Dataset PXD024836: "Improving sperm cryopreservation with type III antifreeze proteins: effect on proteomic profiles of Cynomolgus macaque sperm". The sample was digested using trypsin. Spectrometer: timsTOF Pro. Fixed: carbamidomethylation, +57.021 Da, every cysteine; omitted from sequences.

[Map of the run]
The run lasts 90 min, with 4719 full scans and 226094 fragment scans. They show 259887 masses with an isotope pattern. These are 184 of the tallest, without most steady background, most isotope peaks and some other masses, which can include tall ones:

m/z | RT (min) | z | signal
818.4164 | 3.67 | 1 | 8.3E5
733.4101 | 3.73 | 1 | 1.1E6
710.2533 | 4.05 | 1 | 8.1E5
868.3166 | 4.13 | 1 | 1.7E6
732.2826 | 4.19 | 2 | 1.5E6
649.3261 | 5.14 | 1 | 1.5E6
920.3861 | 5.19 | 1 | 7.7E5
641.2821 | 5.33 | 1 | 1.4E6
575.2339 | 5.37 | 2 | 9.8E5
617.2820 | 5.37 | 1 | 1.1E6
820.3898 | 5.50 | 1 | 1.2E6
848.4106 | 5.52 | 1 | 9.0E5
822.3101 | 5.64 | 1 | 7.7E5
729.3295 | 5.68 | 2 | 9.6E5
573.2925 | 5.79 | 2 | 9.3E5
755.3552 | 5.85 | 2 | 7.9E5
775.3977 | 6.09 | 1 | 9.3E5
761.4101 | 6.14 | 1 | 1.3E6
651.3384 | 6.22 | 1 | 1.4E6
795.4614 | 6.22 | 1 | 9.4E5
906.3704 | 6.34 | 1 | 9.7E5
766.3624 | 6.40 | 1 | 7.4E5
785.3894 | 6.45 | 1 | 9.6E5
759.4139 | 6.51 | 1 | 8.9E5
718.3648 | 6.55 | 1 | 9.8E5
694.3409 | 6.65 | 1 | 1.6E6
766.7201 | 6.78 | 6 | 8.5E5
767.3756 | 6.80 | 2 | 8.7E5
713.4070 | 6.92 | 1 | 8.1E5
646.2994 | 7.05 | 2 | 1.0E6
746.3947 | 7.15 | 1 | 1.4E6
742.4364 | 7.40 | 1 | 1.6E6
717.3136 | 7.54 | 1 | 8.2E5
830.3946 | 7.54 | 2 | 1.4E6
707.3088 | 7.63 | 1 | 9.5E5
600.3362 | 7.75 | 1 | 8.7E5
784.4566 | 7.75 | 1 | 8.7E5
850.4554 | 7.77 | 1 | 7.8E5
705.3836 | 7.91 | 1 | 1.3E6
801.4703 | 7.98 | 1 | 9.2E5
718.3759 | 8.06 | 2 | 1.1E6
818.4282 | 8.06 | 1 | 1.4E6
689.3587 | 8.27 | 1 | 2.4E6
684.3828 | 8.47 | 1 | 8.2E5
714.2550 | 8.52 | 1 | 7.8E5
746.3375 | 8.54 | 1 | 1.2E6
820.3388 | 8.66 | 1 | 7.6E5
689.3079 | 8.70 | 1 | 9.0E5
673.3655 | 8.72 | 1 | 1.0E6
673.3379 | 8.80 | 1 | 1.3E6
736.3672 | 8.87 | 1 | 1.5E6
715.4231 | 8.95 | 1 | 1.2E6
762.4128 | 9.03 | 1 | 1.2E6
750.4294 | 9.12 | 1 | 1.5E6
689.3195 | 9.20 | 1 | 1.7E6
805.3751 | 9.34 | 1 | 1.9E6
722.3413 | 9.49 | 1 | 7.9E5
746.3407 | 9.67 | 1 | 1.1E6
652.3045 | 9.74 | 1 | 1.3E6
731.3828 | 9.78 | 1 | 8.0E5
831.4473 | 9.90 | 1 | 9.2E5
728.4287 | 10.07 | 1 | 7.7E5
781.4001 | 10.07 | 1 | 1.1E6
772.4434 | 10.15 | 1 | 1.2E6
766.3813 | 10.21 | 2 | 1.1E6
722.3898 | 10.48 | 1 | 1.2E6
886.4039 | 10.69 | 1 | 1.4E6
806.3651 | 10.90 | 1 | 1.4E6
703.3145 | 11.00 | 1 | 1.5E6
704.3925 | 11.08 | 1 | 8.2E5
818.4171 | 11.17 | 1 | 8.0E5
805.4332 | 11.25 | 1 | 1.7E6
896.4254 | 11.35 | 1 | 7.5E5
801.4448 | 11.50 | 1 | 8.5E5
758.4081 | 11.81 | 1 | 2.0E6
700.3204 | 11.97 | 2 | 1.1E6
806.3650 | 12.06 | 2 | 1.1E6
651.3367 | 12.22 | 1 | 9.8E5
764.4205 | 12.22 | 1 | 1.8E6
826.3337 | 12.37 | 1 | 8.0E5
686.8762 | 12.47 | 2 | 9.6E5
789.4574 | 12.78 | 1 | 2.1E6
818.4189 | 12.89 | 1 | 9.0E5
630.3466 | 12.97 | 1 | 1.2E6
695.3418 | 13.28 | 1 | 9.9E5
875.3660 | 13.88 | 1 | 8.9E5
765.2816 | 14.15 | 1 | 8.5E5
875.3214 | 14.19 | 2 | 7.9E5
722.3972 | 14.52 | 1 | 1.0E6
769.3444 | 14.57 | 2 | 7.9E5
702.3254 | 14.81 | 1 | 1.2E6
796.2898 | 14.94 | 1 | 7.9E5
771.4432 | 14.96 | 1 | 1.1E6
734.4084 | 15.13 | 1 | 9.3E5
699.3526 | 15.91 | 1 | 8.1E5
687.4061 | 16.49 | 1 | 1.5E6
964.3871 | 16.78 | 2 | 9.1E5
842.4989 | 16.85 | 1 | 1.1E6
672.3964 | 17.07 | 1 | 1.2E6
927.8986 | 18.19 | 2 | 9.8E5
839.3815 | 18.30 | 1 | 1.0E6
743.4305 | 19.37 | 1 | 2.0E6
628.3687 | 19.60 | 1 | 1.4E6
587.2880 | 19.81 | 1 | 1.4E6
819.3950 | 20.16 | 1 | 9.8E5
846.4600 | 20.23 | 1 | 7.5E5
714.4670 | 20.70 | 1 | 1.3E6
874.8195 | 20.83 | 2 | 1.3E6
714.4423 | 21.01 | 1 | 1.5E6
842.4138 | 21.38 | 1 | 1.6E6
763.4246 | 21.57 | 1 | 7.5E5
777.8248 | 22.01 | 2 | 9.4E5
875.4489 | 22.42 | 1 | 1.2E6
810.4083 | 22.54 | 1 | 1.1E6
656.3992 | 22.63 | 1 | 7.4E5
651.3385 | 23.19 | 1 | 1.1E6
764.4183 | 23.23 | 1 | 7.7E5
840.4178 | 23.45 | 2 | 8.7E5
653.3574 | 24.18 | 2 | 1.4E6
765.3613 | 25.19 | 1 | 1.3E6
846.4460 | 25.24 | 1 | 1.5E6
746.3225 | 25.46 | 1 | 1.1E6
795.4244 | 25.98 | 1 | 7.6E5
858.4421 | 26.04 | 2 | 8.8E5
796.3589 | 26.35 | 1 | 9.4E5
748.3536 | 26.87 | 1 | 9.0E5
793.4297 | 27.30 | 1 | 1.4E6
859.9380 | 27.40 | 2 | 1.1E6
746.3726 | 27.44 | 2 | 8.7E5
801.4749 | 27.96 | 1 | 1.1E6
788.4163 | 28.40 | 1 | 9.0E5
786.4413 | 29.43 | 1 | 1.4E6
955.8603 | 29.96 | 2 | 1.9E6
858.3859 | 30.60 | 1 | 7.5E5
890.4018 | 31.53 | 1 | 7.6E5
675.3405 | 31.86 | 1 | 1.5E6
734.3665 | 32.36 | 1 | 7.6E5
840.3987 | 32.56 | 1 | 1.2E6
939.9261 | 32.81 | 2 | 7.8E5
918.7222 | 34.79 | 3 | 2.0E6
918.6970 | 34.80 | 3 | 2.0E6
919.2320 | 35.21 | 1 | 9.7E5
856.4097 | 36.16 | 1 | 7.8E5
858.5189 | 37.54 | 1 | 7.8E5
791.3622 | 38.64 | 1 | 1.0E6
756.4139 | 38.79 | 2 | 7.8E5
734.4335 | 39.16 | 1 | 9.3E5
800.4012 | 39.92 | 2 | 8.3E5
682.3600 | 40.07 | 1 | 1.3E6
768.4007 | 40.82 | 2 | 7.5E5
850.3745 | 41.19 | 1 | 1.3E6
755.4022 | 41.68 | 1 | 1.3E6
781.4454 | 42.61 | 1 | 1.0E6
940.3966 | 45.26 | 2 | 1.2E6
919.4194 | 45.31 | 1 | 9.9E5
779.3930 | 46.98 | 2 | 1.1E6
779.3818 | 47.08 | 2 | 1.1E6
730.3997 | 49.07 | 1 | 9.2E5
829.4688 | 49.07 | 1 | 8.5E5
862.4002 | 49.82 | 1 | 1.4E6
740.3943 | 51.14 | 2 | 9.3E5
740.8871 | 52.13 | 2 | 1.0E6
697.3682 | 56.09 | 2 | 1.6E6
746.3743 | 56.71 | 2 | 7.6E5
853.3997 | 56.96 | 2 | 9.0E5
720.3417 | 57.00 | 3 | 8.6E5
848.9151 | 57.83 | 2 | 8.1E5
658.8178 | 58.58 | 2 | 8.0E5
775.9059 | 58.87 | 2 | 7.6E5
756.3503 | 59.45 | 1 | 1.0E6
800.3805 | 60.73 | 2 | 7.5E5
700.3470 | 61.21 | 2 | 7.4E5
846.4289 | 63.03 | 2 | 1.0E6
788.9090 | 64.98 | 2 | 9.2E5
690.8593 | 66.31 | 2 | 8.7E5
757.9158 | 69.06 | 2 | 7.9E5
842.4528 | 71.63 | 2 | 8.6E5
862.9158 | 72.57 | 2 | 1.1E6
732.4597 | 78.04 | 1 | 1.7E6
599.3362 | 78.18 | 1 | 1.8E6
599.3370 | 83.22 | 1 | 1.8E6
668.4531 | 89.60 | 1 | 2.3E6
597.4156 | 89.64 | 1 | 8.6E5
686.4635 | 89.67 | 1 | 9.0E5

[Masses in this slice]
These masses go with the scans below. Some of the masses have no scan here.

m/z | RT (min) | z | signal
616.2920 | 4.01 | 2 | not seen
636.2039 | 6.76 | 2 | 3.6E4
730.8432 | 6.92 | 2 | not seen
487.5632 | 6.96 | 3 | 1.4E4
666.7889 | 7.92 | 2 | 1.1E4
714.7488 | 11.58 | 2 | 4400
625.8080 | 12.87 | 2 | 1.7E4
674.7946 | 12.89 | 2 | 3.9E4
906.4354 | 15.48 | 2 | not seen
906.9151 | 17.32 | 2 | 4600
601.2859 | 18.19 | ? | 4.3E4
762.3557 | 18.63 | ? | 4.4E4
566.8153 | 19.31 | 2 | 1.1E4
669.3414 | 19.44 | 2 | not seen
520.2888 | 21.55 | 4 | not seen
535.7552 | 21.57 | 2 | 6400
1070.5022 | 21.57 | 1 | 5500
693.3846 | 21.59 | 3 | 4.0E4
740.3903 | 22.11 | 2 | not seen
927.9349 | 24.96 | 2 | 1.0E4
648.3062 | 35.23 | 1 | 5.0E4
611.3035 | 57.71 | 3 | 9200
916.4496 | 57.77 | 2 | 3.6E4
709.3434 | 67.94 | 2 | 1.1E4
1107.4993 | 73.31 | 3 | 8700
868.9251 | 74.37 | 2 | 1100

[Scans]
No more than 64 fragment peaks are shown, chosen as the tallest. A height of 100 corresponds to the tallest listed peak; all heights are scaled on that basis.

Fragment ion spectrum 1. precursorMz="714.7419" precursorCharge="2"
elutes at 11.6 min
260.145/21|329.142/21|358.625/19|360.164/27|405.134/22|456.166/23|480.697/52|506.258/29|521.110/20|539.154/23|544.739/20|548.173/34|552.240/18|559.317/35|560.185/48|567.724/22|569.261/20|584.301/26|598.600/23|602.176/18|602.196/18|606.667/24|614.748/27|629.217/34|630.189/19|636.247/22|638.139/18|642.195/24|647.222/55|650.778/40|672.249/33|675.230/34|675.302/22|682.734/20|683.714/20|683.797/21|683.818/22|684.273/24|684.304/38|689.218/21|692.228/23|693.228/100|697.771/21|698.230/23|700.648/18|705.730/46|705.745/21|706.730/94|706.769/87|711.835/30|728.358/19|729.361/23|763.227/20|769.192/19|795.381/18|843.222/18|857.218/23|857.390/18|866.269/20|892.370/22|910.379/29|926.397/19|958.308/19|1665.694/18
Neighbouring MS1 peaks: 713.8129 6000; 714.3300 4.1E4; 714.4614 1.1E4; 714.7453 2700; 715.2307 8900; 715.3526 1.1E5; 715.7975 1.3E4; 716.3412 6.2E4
Fragment annotation: none
Assignment: none found

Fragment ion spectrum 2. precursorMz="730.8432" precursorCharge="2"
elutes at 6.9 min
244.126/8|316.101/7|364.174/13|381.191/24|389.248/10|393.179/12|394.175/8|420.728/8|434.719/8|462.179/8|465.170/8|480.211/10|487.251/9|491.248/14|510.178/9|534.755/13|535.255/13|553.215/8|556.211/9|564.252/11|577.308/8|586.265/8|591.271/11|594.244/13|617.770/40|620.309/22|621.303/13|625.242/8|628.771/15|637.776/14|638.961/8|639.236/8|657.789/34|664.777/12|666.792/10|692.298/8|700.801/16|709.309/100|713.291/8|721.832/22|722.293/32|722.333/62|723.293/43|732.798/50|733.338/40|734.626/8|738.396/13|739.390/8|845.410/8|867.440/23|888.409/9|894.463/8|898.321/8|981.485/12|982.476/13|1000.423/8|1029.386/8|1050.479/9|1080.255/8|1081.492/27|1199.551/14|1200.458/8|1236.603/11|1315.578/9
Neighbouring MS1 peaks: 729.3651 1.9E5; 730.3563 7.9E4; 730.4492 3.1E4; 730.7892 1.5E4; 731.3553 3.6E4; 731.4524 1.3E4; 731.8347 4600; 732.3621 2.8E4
Fragment annotation:
m/z 244.13: y2-18
m/z 364.17: b3-17
m/z 381.19: b3
m/z 393.18: y3
m/z 480.21: y4
m/z 487.25: int. PIFE
m/z 491.25: b8^2
m/z 534.76: b9^2
m/z 535.26: b9^2 13C
m/z 591.27: b10-18^2
m/z 594.24: y5
m/z 657.79: b11^2
m/z 721.83: precursor-18^2
m/z 722.33: precursor-17^2
m/z 723.29: y6
m/z 738.40: b6
m/z 867.44: b7
m/z 981.49: b8
m/z 1199.55: b10
m/z 1236.60: y10
Assignment: SHRPIFENSMDK (confidence 99%)

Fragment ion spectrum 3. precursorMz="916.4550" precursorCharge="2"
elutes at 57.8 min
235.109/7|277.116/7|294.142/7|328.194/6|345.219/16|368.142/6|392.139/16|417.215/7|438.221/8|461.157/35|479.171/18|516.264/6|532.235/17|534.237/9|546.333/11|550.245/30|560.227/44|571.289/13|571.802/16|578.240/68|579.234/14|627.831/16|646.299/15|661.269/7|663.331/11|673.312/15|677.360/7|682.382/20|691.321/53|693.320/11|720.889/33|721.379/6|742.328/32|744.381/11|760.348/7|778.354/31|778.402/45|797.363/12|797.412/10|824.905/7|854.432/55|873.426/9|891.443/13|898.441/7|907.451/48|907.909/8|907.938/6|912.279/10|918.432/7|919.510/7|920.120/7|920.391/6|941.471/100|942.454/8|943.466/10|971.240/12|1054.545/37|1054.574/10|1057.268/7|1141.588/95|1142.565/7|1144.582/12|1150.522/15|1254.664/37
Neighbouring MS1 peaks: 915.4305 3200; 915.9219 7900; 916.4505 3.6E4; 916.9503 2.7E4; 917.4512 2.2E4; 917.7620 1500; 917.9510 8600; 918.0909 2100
Fragment annotation:
m/z 277.12: b2
m/z 328.19: y3-17
m/z 345.22: y3
m/z 392.14: b3
m/z 461.16: b4-18
m/z 479.17: b4
m/z 550.25: a5
m/z 560.23: b5-18
m/z 571.29: y11^2
m/z 578.24: b5
m/z 627.83: y12^2
m/z 663.33: a6
m/z 673.31: b6-18
m/z 677.36: y13^2
m/z 682.38: y6
m/z 691.32: b6
m/z 720.89: y14^2
m/z 760.35: b7-18
m/z 778.35: b7
m/z 778.40: y15^2
m/z 797.41: y7
m/z 854.43: y8
m/z 873.43: b8-18
m/z 891.44: b8
m/z 907.45: precursor-18^2
m/z 907.94: precursor-17^2
m/z 941.47: y9
m/z 1054.57: y10
m/z 1141.59: y11
m/z 1150.52: b11
m/z 1254.66: y12
Assignment: FEDSVISLSGDHSIIGR (confidence 99%)

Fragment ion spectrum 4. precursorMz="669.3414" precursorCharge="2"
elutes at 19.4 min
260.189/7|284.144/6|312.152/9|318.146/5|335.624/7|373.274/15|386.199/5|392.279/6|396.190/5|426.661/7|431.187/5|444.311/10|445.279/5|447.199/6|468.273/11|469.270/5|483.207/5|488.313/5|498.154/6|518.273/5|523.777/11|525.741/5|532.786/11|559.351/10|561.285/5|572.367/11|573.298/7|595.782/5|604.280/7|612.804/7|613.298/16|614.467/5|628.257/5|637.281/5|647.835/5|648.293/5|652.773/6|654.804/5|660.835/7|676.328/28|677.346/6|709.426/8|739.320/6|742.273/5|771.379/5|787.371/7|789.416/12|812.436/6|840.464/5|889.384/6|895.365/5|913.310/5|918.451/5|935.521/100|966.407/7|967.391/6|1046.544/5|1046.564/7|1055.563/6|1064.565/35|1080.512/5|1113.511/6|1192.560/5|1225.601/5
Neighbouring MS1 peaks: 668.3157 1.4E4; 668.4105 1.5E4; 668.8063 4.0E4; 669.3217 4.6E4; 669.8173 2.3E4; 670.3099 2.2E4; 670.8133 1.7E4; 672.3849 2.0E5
Fragment annotation:
m/z 373.27: y3
m/z 444.31: y4
m/z 468.27: y8^2
m/z 483.21: b8^2
m/z 523.78: y9-18^2
m/z 532.79: y9^2
m/z 572.37: y5
m/z 604.28: y10-17^2
m/z 612.80: y10^2
m/z 660.84: precursor-17^2
m/z 709.43: y6
m/z 935.52: y8
m/z 1046.56: y9-18
m/z 1064.57: y9
Assignment: LCEPEHQALLK (confidence 99%)

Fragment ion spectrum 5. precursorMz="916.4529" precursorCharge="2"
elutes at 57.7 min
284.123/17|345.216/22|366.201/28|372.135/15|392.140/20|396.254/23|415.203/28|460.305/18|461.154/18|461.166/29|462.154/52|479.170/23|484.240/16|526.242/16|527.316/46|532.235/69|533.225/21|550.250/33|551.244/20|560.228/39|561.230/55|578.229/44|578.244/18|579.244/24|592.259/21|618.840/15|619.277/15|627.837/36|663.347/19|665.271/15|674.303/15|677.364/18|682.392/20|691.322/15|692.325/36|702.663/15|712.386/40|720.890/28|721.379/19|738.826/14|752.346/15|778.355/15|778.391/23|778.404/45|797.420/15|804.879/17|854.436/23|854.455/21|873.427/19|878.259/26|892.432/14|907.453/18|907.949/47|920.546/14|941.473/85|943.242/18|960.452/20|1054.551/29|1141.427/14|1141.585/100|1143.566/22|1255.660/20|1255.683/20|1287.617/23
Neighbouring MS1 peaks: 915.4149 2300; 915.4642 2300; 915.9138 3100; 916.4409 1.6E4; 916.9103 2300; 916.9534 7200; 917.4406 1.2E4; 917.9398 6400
The same precursor as scan 3 and at about the same time. Shared peaks include scan 3's y8, y9, y10, y11, y12^2, y13^2, y14^2 and y15^2.
Fragment annotation:
m/z 345.22: y3
m/z 392.14: b3
m/z 461.17: b4-18
m/z 479.17: b4
m/z 527.32: y5-18
m/z 560.23: b5-18
m/z 578.24: b5
m/z 618.84: y12-18^2
m/z 627.84: y12^2
m/z 677.36: y13^2
m/z 682.39: y6
m/z 691.32: b6
m/z 712.39: y14-17^2
m/z 720.89: y14^2
m/z 778.36: b7
m/z 778.40: y15^2
m/z 797.42: y7
m/z 854.44: y8
m/z 873.43: b8-18
m/z 907.45: precursor-18^2
m/z 907.95: precursor-17^2
m/z 941.47: y9
m/z 960.45: b9-18
m/z 1054.55: y10
m/z 1141.59: y11
Assignment: FEDSVISLSGDHSIIGR (confidence 99%)

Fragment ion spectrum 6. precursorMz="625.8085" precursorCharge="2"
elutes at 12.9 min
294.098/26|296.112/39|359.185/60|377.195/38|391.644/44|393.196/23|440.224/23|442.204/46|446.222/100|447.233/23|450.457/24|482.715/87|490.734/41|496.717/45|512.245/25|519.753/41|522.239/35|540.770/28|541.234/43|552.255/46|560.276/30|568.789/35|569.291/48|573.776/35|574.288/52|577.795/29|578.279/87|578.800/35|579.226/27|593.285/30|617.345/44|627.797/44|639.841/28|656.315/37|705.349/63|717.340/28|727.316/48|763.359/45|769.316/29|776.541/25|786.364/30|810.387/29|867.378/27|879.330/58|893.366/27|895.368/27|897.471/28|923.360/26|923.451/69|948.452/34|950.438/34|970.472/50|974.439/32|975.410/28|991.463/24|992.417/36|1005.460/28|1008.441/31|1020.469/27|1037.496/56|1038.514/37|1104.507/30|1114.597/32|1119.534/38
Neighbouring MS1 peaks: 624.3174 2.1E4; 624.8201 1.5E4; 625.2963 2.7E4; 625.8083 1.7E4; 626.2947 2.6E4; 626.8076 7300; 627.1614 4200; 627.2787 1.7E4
Fragment annotation:
m/z 359.19: y3
m/z 446.22: y4
m/z 560.28: y10-17^2
m/z 568.79: y10^2
m/z 569.29: y10^2 13C
m/z 705.35: y6
m/z 923.45: y8
m/z 1020.47: y9-17
m/z 1037.50: y9
m/z 1104.51: b10
m/z 1119.53: y10-17
Assignment: NVNFAMKSET(-18.01)K (confidence 35%); else NVNFAMKS(-18.01)ETK (confidence 30%); else NVNFAMKSE(-18.01)TK (confidence 20%)
Positional isomers that this scan does not fully resolve.

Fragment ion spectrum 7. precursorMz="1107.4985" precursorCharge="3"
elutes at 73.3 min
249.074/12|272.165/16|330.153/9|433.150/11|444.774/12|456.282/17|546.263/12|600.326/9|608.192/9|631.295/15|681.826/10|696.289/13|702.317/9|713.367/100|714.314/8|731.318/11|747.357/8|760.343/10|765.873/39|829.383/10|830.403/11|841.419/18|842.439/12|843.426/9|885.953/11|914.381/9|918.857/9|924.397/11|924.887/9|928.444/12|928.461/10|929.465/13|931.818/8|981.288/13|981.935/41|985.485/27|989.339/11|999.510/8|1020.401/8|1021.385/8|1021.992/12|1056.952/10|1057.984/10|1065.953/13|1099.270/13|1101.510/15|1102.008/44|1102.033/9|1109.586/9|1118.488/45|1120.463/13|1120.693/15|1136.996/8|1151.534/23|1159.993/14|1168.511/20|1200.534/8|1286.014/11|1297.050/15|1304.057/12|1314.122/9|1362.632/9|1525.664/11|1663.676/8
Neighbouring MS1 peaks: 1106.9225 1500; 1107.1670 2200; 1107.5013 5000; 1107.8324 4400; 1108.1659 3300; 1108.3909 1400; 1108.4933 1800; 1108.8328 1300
Fragment annotation:
m/z 272.17: y2
m/z 456.28: y4
m/z 608.19: b6
m/z 713.37: y6
m/z 841.42: y7
m/z 885.95: y16^2
m/z 928.46: y8
m/z 929.47: y8 13C
m/z 985.49: y9
m/z 1101.51: y20^2
m/z 1102.01: y20^2 13C
m/z 1118.49: b12
Assignment: STCSGDSGGPLVCDGVLQGITSWGSQPCALPR isolated at M+1 (confidence 30%); else STCSGDSGGPLVCDGVLQ(+0.98)GITSWGSQPCALPR (confidence 5%)

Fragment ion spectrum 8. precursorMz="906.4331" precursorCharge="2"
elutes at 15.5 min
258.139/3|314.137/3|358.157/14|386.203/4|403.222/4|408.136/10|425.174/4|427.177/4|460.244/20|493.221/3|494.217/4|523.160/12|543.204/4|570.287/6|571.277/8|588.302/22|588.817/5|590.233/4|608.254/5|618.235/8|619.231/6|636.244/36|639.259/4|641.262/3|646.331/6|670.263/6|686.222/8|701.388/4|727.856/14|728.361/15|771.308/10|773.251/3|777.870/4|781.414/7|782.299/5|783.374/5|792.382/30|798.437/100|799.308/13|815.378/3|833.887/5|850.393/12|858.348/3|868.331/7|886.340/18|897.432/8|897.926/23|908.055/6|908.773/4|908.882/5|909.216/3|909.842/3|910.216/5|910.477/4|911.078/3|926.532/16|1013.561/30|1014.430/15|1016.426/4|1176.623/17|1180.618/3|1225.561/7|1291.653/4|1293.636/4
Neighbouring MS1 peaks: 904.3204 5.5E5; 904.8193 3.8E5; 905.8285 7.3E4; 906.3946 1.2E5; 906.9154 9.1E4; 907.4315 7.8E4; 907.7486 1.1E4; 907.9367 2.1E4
Fragment annotation:
m/z 258.14: y2-17
m/z 358.16: b3
m/z 386.20: y3-17
m/z 403.22: y3
m/z 408.14: int. DEY
m/z 460.24: y4
m/z 494.22: int. DYSK
m/z 523.16: int. DEYD
m/z 571.28: y5-17
m/z 588.30: y5
m/z 588.82: y10^2
m/z 608.25: a5
m/z 618.24: b5-18
m/z 636.24: b5
m/z 646.33: y11^2
m/z 701.39: y6
m/z 727.86: y12^2
m/z 728.36: y12^2 13C
m/z 771.31: a6
m/z 781.41: y7-17
m/z 783.37: y13-18^2
m/z 792.38: y13^2
m/z 798.44: y7
m/z 799.31: b6
m/z 858.35: a7
m/z 868.33: b7-18
m/z 886.34: b7
m/z 897.43: precursor-18^2
m/z 897.93: precursor-17^2
m/z 926.53: y8
m/z 1013.56: y9
m/z 1014.43: b8
m/z 1176.62: y10
m/z 1291.65: y11
Assignment: IDEYDYSKPIQGQQK (confidence 99%)

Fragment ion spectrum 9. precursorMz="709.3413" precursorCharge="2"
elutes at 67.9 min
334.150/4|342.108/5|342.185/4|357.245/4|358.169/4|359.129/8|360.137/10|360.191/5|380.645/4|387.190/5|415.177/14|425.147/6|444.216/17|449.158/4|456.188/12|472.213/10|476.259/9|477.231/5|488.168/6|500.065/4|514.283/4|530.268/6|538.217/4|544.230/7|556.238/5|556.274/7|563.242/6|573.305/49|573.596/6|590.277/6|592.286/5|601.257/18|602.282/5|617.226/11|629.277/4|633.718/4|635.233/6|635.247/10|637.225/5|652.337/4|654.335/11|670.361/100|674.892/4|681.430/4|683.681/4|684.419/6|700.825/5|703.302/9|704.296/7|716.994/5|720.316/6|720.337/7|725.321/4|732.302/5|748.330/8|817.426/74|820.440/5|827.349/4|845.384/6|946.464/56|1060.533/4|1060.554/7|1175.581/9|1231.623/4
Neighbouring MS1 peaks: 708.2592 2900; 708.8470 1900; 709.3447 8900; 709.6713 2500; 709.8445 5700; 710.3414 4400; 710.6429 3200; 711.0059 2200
Fragment annotation:
m/z 359.13: b3
m/z 415.18: int. GDIE
m/z 472.21: b4
m/z 476.26: y4
m/z 556.27: y5-17
m/z 573.31: y5
m/z 601.26: b5
m/z 670.36: y6
m/z 700.83: precursor-17^2
m/z 748.33: b6
m/z 817.43: y7
m/z 827.35: b7-18
m/z 845.38: b7
m/z 946.46: y8
m/z 1231.62: y11
Assignment: WGDIEFPPPFGR (confidence 99%)

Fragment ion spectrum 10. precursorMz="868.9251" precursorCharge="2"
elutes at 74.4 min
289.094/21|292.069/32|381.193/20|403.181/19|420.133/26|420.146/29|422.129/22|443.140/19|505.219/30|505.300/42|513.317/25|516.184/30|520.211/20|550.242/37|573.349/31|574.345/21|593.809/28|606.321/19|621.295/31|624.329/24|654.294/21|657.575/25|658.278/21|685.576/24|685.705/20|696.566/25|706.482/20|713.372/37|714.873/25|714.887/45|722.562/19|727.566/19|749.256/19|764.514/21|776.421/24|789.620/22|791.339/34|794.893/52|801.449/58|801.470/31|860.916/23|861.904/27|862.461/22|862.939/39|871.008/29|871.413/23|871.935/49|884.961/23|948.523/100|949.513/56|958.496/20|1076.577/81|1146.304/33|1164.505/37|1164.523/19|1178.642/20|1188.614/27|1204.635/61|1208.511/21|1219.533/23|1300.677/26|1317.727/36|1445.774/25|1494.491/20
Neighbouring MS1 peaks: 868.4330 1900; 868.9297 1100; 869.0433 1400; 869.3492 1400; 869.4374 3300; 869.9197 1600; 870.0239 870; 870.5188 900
Fragment annotation:
m/z 420.13: b3
m/z 516.18: b4-17
m/z 573.35: y4
m/z 593.81: y9-18^2
m/z 714.89: y11-17^2
m/z 794.89: y12-17^2
m/z 801.47: y6
m/z 948.52: y7
m/z 1076.58: y8
m/z 1164.52: b9
m/z 1204.64: y9
m/z 1300.68: y10-17
m/z 1317.73: y10
m/z 1445.77: y11
Assignment: MCQLQQFDLWVLR (confidence 99%)

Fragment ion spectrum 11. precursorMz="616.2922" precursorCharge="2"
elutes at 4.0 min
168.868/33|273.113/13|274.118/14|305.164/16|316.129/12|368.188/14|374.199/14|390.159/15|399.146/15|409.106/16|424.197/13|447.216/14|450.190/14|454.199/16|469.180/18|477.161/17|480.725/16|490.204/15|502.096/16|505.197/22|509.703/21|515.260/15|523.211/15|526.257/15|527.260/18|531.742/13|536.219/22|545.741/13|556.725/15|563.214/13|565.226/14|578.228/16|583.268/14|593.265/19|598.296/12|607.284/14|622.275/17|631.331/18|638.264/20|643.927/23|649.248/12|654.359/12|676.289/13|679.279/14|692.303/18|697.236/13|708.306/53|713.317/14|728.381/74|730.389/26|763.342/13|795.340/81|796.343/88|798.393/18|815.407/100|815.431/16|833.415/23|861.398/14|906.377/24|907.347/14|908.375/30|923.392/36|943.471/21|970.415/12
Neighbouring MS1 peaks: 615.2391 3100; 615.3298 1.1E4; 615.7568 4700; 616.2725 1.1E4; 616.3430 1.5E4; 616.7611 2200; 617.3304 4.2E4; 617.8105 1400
Fragment annotation:
m/z 607.28: precursor-18^2
m/z 631.33: y6
m/z 728.38: y7
m/z 798.39: y8-17
m/z 815.43: y8
m/z 943.47: y9
m/z 970.42: b11-18
Assignment: SGSGQSPTQGTPK (confidence 70%)

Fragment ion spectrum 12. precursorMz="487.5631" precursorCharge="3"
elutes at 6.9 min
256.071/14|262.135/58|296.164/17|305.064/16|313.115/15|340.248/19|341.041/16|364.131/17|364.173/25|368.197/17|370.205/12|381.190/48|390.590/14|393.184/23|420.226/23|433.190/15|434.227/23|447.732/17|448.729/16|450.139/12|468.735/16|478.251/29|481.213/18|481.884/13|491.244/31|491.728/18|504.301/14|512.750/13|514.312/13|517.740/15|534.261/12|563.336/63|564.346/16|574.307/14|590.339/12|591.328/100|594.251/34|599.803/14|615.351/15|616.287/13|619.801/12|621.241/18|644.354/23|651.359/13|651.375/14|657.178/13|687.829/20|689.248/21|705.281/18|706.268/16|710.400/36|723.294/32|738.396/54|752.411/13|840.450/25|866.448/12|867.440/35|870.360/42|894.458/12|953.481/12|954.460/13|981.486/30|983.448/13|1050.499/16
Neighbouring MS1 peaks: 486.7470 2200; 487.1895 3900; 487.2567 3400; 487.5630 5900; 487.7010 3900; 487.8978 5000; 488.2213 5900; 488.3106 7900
Same neutral mass as scan 2, in a different charge state and at about the same time. The peaks in common include scan 2's b3, b6, b7, b8, b8^2, y3, y5 and y6.
Fragment annotation:
m/z 262.14: y2
m/z 296.16: b5^2
m/z 364.17: b3-17
m/z 381.19: b3
m/z 393.18: y3
m/z 434.23: b7^2
m/z 478.25: b4
m/z 481.88: precursor-17^3
m/z 491.24: b8^2
m/z 504.30: int. HRPI
m/z 514.31: int. RPIF
m/z 563.34: a5
m/z 574.31: b5-17
m/z 591.33: b5
m/z 594.25: y5
m/z 705.28: y6-18
m/z 706.27: y6-17
m/z 710.40: a6
m/z 723.29: y6
m/z 738.40: b6
m/z 867.44: b7
m/z 870.36: y7
m/z 981.49: b8
m/z 983.45: y8
m/z 1050.50: b9-18
Assignment: SHRPIFENSMDK (confidence 99%)

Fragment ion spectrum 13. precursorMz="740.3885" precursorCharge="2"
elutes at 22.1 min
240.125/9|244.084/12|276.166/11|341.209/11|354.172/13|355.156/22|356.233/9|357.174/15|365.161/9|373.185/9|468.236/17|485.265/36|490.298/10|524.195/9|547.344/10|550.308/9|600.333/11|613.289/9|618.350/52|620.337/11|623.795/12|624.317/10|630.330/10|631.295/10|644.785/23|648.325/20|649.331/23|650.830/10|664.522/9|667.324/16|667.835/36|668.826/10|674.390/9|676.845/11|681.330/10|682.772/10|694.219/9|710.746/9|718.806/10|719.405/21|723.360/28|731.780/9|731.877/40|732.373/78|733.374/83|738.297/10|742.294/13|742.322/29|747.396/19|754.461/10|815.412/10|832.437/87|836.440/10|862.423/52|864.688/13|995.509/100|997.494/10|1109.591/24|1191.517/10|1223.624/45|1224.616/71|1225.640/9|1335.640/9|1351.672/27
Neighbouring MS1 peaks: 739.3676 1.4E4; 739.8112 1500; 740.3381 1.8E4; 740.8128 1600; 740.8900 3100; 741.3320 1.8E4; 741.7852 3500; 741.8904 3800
Fragment annotation:
m/z 276.17: y2
m/z 354.17: b3-18
m/z 355.16: b3-17
m/z 357.17: int. QDL
m/z 468.24: b4-17
m/z 485.27: b4
m/z 490.30: y4
m/z 600.33: y5-18
m/z 618.35: y5
m/z 620.34: a5
m/z 630.33: b5-18
m/z 631.30: b5-17
m/z 648.33: b5
m/z 667.32: y11-18^2
m/z 667.84: y11-17^2
m/z 719.41: a6
m/z 731.88: precursor-17^2
m/z 733.37: y6
m/z 747.40: b6
m/z 815.41: y7-17
m/z 832.44: y7
m/z 862.42: b7
m/z 995.51: y8
m/z 1223.62: y10
m/z 1351.67: y11
Assignment: KQDLYVDQLTTR (confidence 99%)

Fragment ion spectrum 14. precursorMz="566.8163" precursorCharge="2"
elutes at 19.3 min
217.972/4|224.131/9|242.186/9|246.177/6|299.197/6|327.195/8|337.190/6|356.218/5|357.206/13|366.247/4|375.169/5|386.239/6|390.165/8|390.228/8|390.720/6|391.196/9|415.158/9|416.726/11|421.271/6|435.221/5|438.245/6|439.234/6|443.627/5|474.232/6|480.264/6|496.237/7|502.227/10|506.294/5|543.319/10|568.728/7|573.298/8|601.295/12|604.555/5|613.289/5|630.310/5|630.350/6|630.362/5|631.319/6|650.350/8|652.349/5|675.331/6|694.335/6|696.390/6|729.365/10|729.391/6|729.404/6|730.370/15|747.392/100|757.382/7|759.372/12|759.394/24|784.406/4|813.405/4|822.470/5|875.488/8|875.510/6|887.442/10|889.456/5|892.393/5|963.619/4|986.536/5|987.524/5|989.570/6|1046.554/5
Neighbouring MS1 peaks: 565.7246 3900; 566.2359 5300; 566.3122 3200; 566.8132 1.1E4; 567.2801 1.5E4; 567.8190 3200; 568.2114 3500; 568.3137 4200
Fragment annotation:
m/z 246.18: y2
m/z 357.21: y3-17
m/z 386.24: b4
m/z 435.22: b8-18^2
m/z 438.25: y7^2
m/z 502.23: int. PFEQ
m/z 601.30: int. PFEQV
m/z 630.36: b6
m/z 650.35: y5
m/z 729.39: y6-18
m/z 730.37: y6-17
m/z 747.39: y6
m/z 759.39: b7
m/z 875.49: y7
m/z 887.44: b8
m/z 986.54: b9
Assignment: SGLKPFEQVK (confidence 99%)

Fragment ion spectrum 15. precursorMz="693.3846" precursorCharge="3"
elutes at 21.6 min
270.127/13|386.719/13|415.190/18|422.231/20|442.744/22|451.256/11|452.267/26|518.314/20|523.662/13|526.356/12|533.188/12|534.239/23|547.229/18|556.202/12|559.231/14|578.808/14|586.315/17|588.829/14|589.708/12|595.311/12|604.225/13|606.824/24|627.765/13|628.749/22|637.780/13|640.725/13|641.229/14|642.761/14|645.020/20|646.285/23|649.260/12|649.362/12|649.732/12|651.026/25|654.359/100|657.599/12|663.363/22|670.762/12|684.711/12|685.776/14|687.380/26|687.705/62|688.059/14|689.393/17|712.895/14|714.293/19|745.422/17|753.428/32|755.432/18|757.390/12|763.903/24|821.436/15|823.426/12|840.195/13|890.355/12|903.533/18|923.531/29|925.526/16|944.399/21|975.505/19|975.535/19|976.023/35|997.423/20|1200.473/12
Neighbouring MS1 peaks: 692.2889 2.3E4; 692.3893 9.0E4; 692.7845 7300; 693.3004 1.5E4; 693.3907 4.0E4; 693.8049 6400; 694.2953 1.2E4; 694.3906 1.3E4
Fragment annotation:
m/z 386.72: b7-18^2
m/z 422.23: b4-17
m/z 452.27: b8^2
m/z 606.82: b11^2
m/z 654.36: y5
m/z 663.36: b12^2
m/z 687.38: precursor-18^3
m/z 687.71: precursor-17^3
m/z 689.39: b6
m/z 712.90: b13^2
m/z 753.43: y6
m/z 763.90: y13^2
m/z 823.43: b15-17^2
m/z 903.53: b8
m/z 923.53: y8
m/z 975.54: y17^2
Assignment: KPVNLHTIHDGIVHTIQR (confidence 90%)

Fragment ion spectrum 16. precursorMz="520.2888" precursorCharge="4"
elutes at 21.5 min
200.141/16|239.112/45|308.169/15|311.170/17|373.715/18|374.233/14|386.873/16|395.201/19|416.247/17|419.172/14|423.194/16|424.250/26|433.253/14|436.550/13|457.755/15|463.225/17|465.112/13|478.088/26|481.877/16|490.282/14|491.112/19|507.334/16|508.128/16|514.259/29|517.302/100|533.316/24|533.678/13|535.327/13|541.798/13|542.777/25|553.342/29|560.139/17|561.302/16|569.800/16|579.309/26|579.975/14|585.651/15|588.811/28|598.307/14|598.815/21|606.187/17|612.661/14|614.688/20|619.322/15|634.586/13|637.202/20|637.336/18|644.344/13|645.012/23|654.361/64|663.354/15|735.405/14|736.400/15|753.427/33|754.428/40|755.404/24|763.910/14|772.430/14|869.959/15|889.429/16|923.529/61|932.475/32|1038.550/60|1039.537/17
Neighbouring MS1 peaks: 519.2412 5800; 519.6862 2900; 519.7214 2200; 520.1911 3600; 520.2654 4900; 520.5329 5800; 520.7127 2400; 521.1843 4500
Same neutral mass as scan 15, in a different charge state and at about the same time. Recurring here: scan 15's b12^2, y5, y6, y8 and y13^2.
Fragment annotation:
m/z 311.17: int. PVN
m/z 423.19: int. IHDG
m/z 424.25: int. PVNL
m/z 517.30: y4
m/z 569.80: b10-17^2
m/z 579.31: y10-18^2
m/z 598.31: b11-17^2
m/z 637.34: y5-17
m/z 654.36: y5
m/z 663.35: b12^2
m/z 736.40: y6-17
m/z 753.43: y6
m/z 763.91: y13^2
m/z 772.43: b7-18
m/z 923.53: y8
m/z 1038.55: y9
Assignment: KPVNLHTIHDGIVHTIQR (confidence 90%)

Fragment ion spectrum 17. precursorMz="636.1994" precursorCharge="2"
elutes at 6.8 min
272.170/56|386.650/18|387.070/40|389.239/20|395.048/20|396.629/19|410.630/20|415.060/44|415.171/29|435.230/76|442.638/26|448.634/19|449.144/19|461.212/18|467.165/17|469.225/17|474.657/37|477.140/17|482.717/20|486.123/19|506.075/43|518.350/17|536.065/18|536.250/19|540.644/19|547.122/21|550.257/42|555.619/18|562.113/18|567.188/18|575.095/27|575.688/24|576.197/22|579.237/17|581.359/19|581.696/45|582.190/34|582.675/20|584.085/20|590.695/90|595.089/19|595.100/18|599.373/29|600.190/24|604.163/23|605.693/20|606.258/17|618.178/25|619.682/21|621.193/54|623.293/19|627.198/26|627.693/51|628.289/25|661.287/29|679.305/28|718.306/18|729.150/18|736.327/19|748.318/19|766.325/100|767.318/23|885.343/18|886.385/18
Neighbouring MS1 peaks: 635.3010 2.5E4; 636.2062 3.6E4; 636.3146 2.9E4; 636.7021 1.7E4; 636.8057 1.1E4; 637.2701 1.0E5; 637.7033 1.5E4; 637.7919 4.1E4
Fragment annotation: none
Assignment: unidentified

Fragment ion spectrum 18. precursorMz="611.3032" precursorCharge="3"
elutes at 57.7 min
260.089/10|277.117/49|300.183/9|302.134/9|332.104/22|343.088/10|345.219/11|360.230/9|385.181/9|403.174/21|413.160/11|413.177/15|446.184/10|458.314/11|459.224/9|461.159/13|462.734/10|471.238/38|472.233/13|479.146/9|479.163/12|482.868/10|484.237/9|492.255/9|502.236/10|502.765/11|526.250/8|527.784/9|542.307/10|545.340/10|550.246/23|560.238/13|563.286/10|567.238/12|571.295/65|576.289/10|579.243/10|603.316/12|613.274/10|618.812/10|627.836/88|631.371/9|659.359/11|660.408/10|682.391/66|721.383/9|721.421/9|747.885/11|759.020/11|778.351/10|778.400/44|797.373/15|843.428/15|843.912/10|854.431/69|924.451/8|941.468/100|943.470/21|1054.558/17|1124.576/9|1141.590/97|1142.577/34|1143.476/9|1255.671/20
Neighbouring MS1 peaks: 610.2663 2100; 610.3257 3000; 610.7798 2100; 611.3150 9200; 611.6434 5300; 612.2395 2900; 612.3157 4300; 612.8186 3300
The same neutral mass as scan 5, at another charge and at about the same time. Recurring here: scan 5's y3, y6, y8, y9, y10, y11, y12^2 and y15^2.
Fragment annotation:
m/z 277.12: b2
m/z 302.13: int. DSV
m/z 332.10: int. EDS
m/z 345.22: y3
m/z 458.31: y4
m/z 461.16: b4-18
m/z 462.73: y9-17^2
m/z 471.24: y9^2
m/z 479.16: b4
m/z 527.78: y10^2
m/z 545.34: y5
m/z 560.24: b5-18
m/z 571.30: y11^2
m/z 627.84: y12^2
m/z 682.39: y6
m/z 778.35: b7
m/z 778.40: y15^2
m/z 854.43: y8
m/z 924.45: y9-17
m/z 941.47: y9
m/z 1054.56: y10
m/z 1124.58: y11-17
m/z 1141.59: y11
Assignment: FEDSVISLSGDHSIIGR (confidence 99%)

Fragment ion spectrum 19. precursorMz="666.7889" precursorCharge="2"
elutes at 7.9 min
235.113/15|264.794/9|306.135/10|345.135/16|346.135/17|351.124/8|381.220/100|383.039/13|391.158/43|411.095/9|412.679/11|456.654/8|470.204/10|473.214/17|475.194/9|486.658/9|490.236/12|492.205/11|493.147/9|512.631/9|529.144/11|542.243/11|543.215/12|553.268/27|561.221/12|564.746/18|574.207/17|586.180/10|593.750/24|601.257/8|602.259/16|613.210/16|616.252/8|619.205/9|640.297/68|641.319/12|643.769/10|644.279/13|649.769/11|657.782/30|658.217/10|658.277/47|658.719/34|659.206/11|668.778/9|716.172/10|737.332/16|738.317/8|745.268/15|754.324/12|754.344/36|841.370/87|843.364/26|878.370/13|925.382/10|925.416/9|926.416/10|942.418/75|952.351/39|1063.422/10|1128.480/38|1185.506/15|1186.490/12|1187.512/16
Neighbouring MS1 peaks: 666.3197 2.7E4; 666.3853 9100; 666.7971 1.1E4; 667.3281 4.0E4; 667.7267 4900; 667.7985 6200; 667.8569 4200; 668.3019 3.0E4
Fragment annotation:
m/z 345.14: int. GGET
m/z 346.14: int. SNSG
m/z 381.22: y3
m/z 391.16: b4
m/z 412.68: y8-17^2
m/z 492.21: b5
m/z 553.27: y5
m/z 561.22: b6-18
m/z 564.75: y11^2
m/z 640.30: y6
m/z 657.78: precursor-18^2
m/z 658.28: precursor-17^2
m/z 754.34: y7
m/z 841.37: y8
m/z 925.38: y9-17
m/z 942.42: y9
m/z 952.35: b10
m/z 1128.48: y11
m/z 1185.51: y12
Assignment: FGGETSNSGDPHK (confidence 99%)

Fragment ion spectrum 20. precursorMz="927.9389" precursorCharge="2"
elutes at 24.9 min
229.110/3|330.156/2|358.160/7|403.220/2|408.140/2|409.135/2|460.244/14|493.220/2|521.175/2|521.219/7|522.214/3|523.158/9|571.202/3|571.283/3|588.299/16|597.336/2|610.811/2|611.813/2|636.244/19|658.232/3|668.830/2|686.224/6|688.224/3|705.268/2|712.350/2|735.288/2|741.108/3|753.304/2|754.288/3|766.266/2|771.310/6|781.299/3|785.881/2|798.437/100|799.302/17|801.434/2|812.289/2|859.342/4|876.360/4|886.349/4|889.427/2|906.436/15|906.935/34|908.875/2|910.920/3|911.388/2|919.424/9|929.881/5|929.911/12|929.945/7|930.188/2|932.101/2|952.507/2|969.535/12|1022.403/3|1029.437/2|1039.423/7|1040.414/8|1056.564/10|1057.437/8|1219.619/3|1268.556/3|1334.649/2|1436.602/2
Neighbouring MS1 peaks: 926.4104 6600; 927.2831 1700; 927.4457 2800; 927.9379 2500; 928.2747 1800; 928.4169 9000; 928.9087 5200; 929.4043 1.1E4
Relative to scan 8, the neutral mass is about 43.01 Da heavier. The peaks in common include scan 8's b3, b5, b6, b7, y3, y4, y5 and y7. Moved by the same mass: scan 8's b8 to 1057.44, y8 to 969.54, y9 to 1056.56, y10 to 1219.62, y11 to 1334.65.
Fragment annotation:
m/z 330.16: a3
m/z 358.16: b3
m/z 403.22: y3
m/z 460.24: y4
m/z 493.22: a4
m/z 521.22: b4
m/z 523.16: int. DEYD
m/z 571.28: y5-17
m/z 588.30: y5
m/z 636.24: b5
m/z 771.31: a6
m/z 781.30: b6-18
m/z 798.44: y7
m/z 799.30: b6
m/z 886.35: b7
m/z 919.42: precursor-17^2
m/z 952.51: y8-17
m/z 969.54: y8
m/z 1029.44: a8
m/z 1039.42: b8-18
m/z 1040.41: b8-17
m/z 1056.56: y9
m/z 1057.44: b8
m/z 1219.62: y10
m/z 1334.65: y11
Assignment: IDEYDYSK(+43.01)PIQGQQK (confidence 90%)

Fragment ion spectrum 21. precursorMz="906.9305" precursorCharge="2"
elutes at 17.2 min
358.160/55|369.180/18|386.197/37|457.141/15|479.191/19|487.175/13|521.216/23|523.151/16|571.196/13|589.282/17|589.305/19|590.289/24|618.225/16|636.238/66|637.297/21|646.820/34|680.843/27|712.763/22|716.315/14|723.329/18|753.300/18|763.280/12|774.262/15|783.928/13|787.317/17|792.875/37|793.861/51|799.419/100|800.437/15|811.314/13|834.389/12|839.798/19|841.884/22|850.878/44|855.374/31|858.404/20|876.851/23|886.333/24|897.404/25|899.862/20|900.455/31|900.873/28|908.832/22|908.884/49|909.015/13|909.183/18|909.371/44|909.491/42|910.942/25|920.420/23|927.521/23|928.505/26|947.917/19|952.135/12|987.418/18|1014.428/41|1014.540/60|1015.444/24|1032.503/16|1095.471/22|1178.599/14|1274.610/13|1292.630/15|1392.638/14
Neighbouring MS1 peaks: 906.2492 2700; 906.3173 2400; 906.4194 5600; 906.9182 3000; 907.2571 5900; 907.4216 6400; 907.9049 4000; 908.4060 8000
Fragment annotation:
m/z 358.16: b3
m/z 386.20: y3-18
m/z 521.22: b4
m/z 571.20: int. EYDY
m/z 589.28: y5
m/z 589.31: y10^2
m/z 618.23: b5-18
m/z 636.24: b5
m/z 646.82: y11^2
m/z 792.88: y13^2
m/z 799.42: y7
m/z 841.88: y14-17^2
m/z 886.33: b7
m/z 927.52: y8
m/z 1014.43: b8
m/z 1014.54: y9
m/z 1274.61: y11-18
m/z 1292.63: y11
m/z 1392.64: b12-17
Assignment: IDEYDYSKPIQGQQ(+0.98)K (confidence 40%); else IDEYDYSKPIQGQ(+0.98)QK (confidence 30%); else IDEYDYSKPIQ(+0.98)GQQK (confidence 25%)
Positional isomers that this scan does not fully resolve.

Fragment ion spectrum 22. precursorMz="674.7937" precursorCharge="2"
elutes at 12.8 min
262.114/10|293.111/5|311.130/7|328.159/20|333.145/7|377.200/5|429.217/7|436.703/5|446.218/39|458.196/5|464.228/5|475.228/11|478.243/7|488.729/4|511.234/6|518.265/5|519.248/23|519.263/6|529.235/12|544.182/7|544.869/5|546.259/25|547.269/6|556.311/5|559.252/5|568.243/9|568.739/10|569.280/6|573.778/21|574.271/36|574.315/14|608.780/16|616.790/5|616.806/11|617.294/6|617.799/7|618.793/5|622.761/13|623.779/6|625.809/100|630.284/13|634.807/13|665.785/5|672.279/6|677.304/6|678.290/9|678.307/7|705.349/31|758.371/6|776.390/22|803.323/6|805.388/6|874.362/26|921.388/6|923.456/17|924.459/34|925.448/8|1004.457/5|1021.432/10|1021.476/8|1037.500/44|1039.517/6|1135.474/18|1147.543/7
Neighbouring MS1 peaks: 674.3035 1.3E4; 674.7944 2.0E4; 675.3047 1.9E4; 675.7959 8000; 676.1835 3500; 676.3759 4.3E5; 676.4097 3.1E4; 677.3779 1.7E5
Fragment annotation:
m/z 262.11: int. NF
m/z 311.13: b3-17
m/z 328.16: b3
m/z 377.20: y3
m/z 446.22: y4-98
m/z 458.20: b4-17
m/z 475.23: b4
m/z 478.24: int. FAMK
m/z 518.27: a5
m/z 519.26: y9-98^2
m/z 529.24: b5-17
m/z 546.26: b5
m/z 568.24: y9^2
m/z 568.74: y9^2 13C
m/z 574.32: y5-98
m/z 608.78: y10-18^2
m/z 625.81: precursor-98^2
m/z 665.79: precursor-18^2
m/z 672.28: y5
m/z 677.30: b6
m/z 705.35: y6-98
m/z 776.39: y7-98
m/z 803.32: y6
m/z 805.39: b7
m/z 874.36: y7
m/z 923.46: y8-98
m/z 1021.43: y8
m/z 1037.50: y9-98
m/z 1135.47: y9
Assignment: NVNFAMKS(+79.97)ETK (confidence 50%); else NVNFAMKSET(+79.97)K (confidence 45%)
Positional isomers that this scan does not fully resolve.

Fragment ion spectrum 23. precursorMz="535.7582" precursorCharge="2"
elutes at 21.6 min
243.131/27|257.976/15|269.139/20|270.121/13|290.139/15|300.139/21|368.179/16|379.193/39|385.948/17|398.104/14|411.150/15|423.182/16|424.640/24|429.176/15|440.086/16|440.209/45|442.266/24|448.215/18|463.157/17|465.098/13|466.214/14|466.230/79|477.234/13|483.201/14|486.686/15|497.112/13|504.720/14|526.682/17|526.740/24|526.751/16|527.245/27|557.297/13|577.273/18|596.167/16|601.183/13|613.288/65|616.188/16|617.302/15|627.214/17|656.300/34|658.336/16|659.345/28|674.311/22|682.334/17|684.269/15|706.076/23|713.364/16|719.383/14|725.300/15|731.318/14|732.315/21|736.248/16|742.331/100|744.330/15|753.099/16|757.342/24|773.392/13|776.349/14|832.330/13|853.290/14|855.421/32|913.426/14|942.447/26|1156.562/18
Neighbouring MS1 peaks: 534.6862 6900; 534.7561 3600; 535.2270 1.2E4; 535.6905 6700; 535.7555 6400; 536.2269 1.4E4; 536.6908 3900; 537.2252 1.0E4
Fragment annotation:
m/z 440.21: b4-18
m/z 448.22: y4-18
m/z 466.23: y4
m/z 477.23: int. SLEF
m/z 526.75: precursor-18^2
m/z 527.25: precursor-17^2
m/z 674.31: b6-18
m/z 742.33: y6
m/z 776.35: b7-17
m/z 855.42: y7
m/z 942.45: y8
Assignment: QSLEFSTMK (confidence 95%)

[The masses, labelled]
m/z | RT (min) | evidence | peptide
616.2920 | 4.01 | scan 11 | SGSGQSPTQGTPK (uncertain)
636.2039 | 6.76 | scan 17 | no label
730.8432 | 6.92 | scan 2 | SHRPIFENSMDK
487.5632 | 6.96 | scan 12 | SHRPIFENSMDK
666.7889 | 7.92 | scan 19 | FGGETSNSGDPHK
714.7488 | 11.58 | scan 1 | no label
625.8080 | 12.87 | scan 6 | NVNFAMKSET(-18.01)K (site uncertain)
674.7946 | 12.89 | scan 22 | NVNFAMKS(+79.97)ETK (site uncertain)
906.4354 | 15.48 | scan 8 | IDEYDYSKPIQGQQK
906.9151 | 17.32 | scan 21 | IDEYDYSKPIQGQQ(+0.98)K (site uncertain)
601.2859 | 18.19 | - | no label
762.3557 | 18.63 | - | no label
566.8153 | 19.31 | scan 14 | SGLKPFEQVK
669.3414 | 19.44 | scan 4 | LCEPEHQALLK
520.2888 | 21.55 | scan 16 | KPVNLHTIHDGIVHTIQR
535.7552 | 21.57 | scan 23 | QSLEFSTMK
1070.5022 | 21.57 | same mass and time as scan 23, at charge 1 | QSLEFSTMK
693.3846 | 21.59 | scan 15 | KPVNLHTIHDGIVHTIQR
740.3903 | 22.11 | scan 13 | KQDLYVDQLTTR
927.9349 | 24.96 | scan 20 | IDEYDYSK(+43.01)PIQGQQK
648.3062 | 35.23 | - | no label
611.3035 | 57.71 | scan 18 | FEDSVISLSGDHSIIGR
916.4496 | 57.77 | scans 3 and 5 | FEDSVISLSGDHSIIGR
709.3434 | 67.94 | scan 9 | WGDIEFPPPFGR
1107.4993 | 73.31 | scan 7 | STCSGDSGGPLVCDGVLQGITSWGSQPCALPR isolated at M+1 (only a guess)
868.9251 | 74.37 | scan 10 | MCQLQQFDLWVLR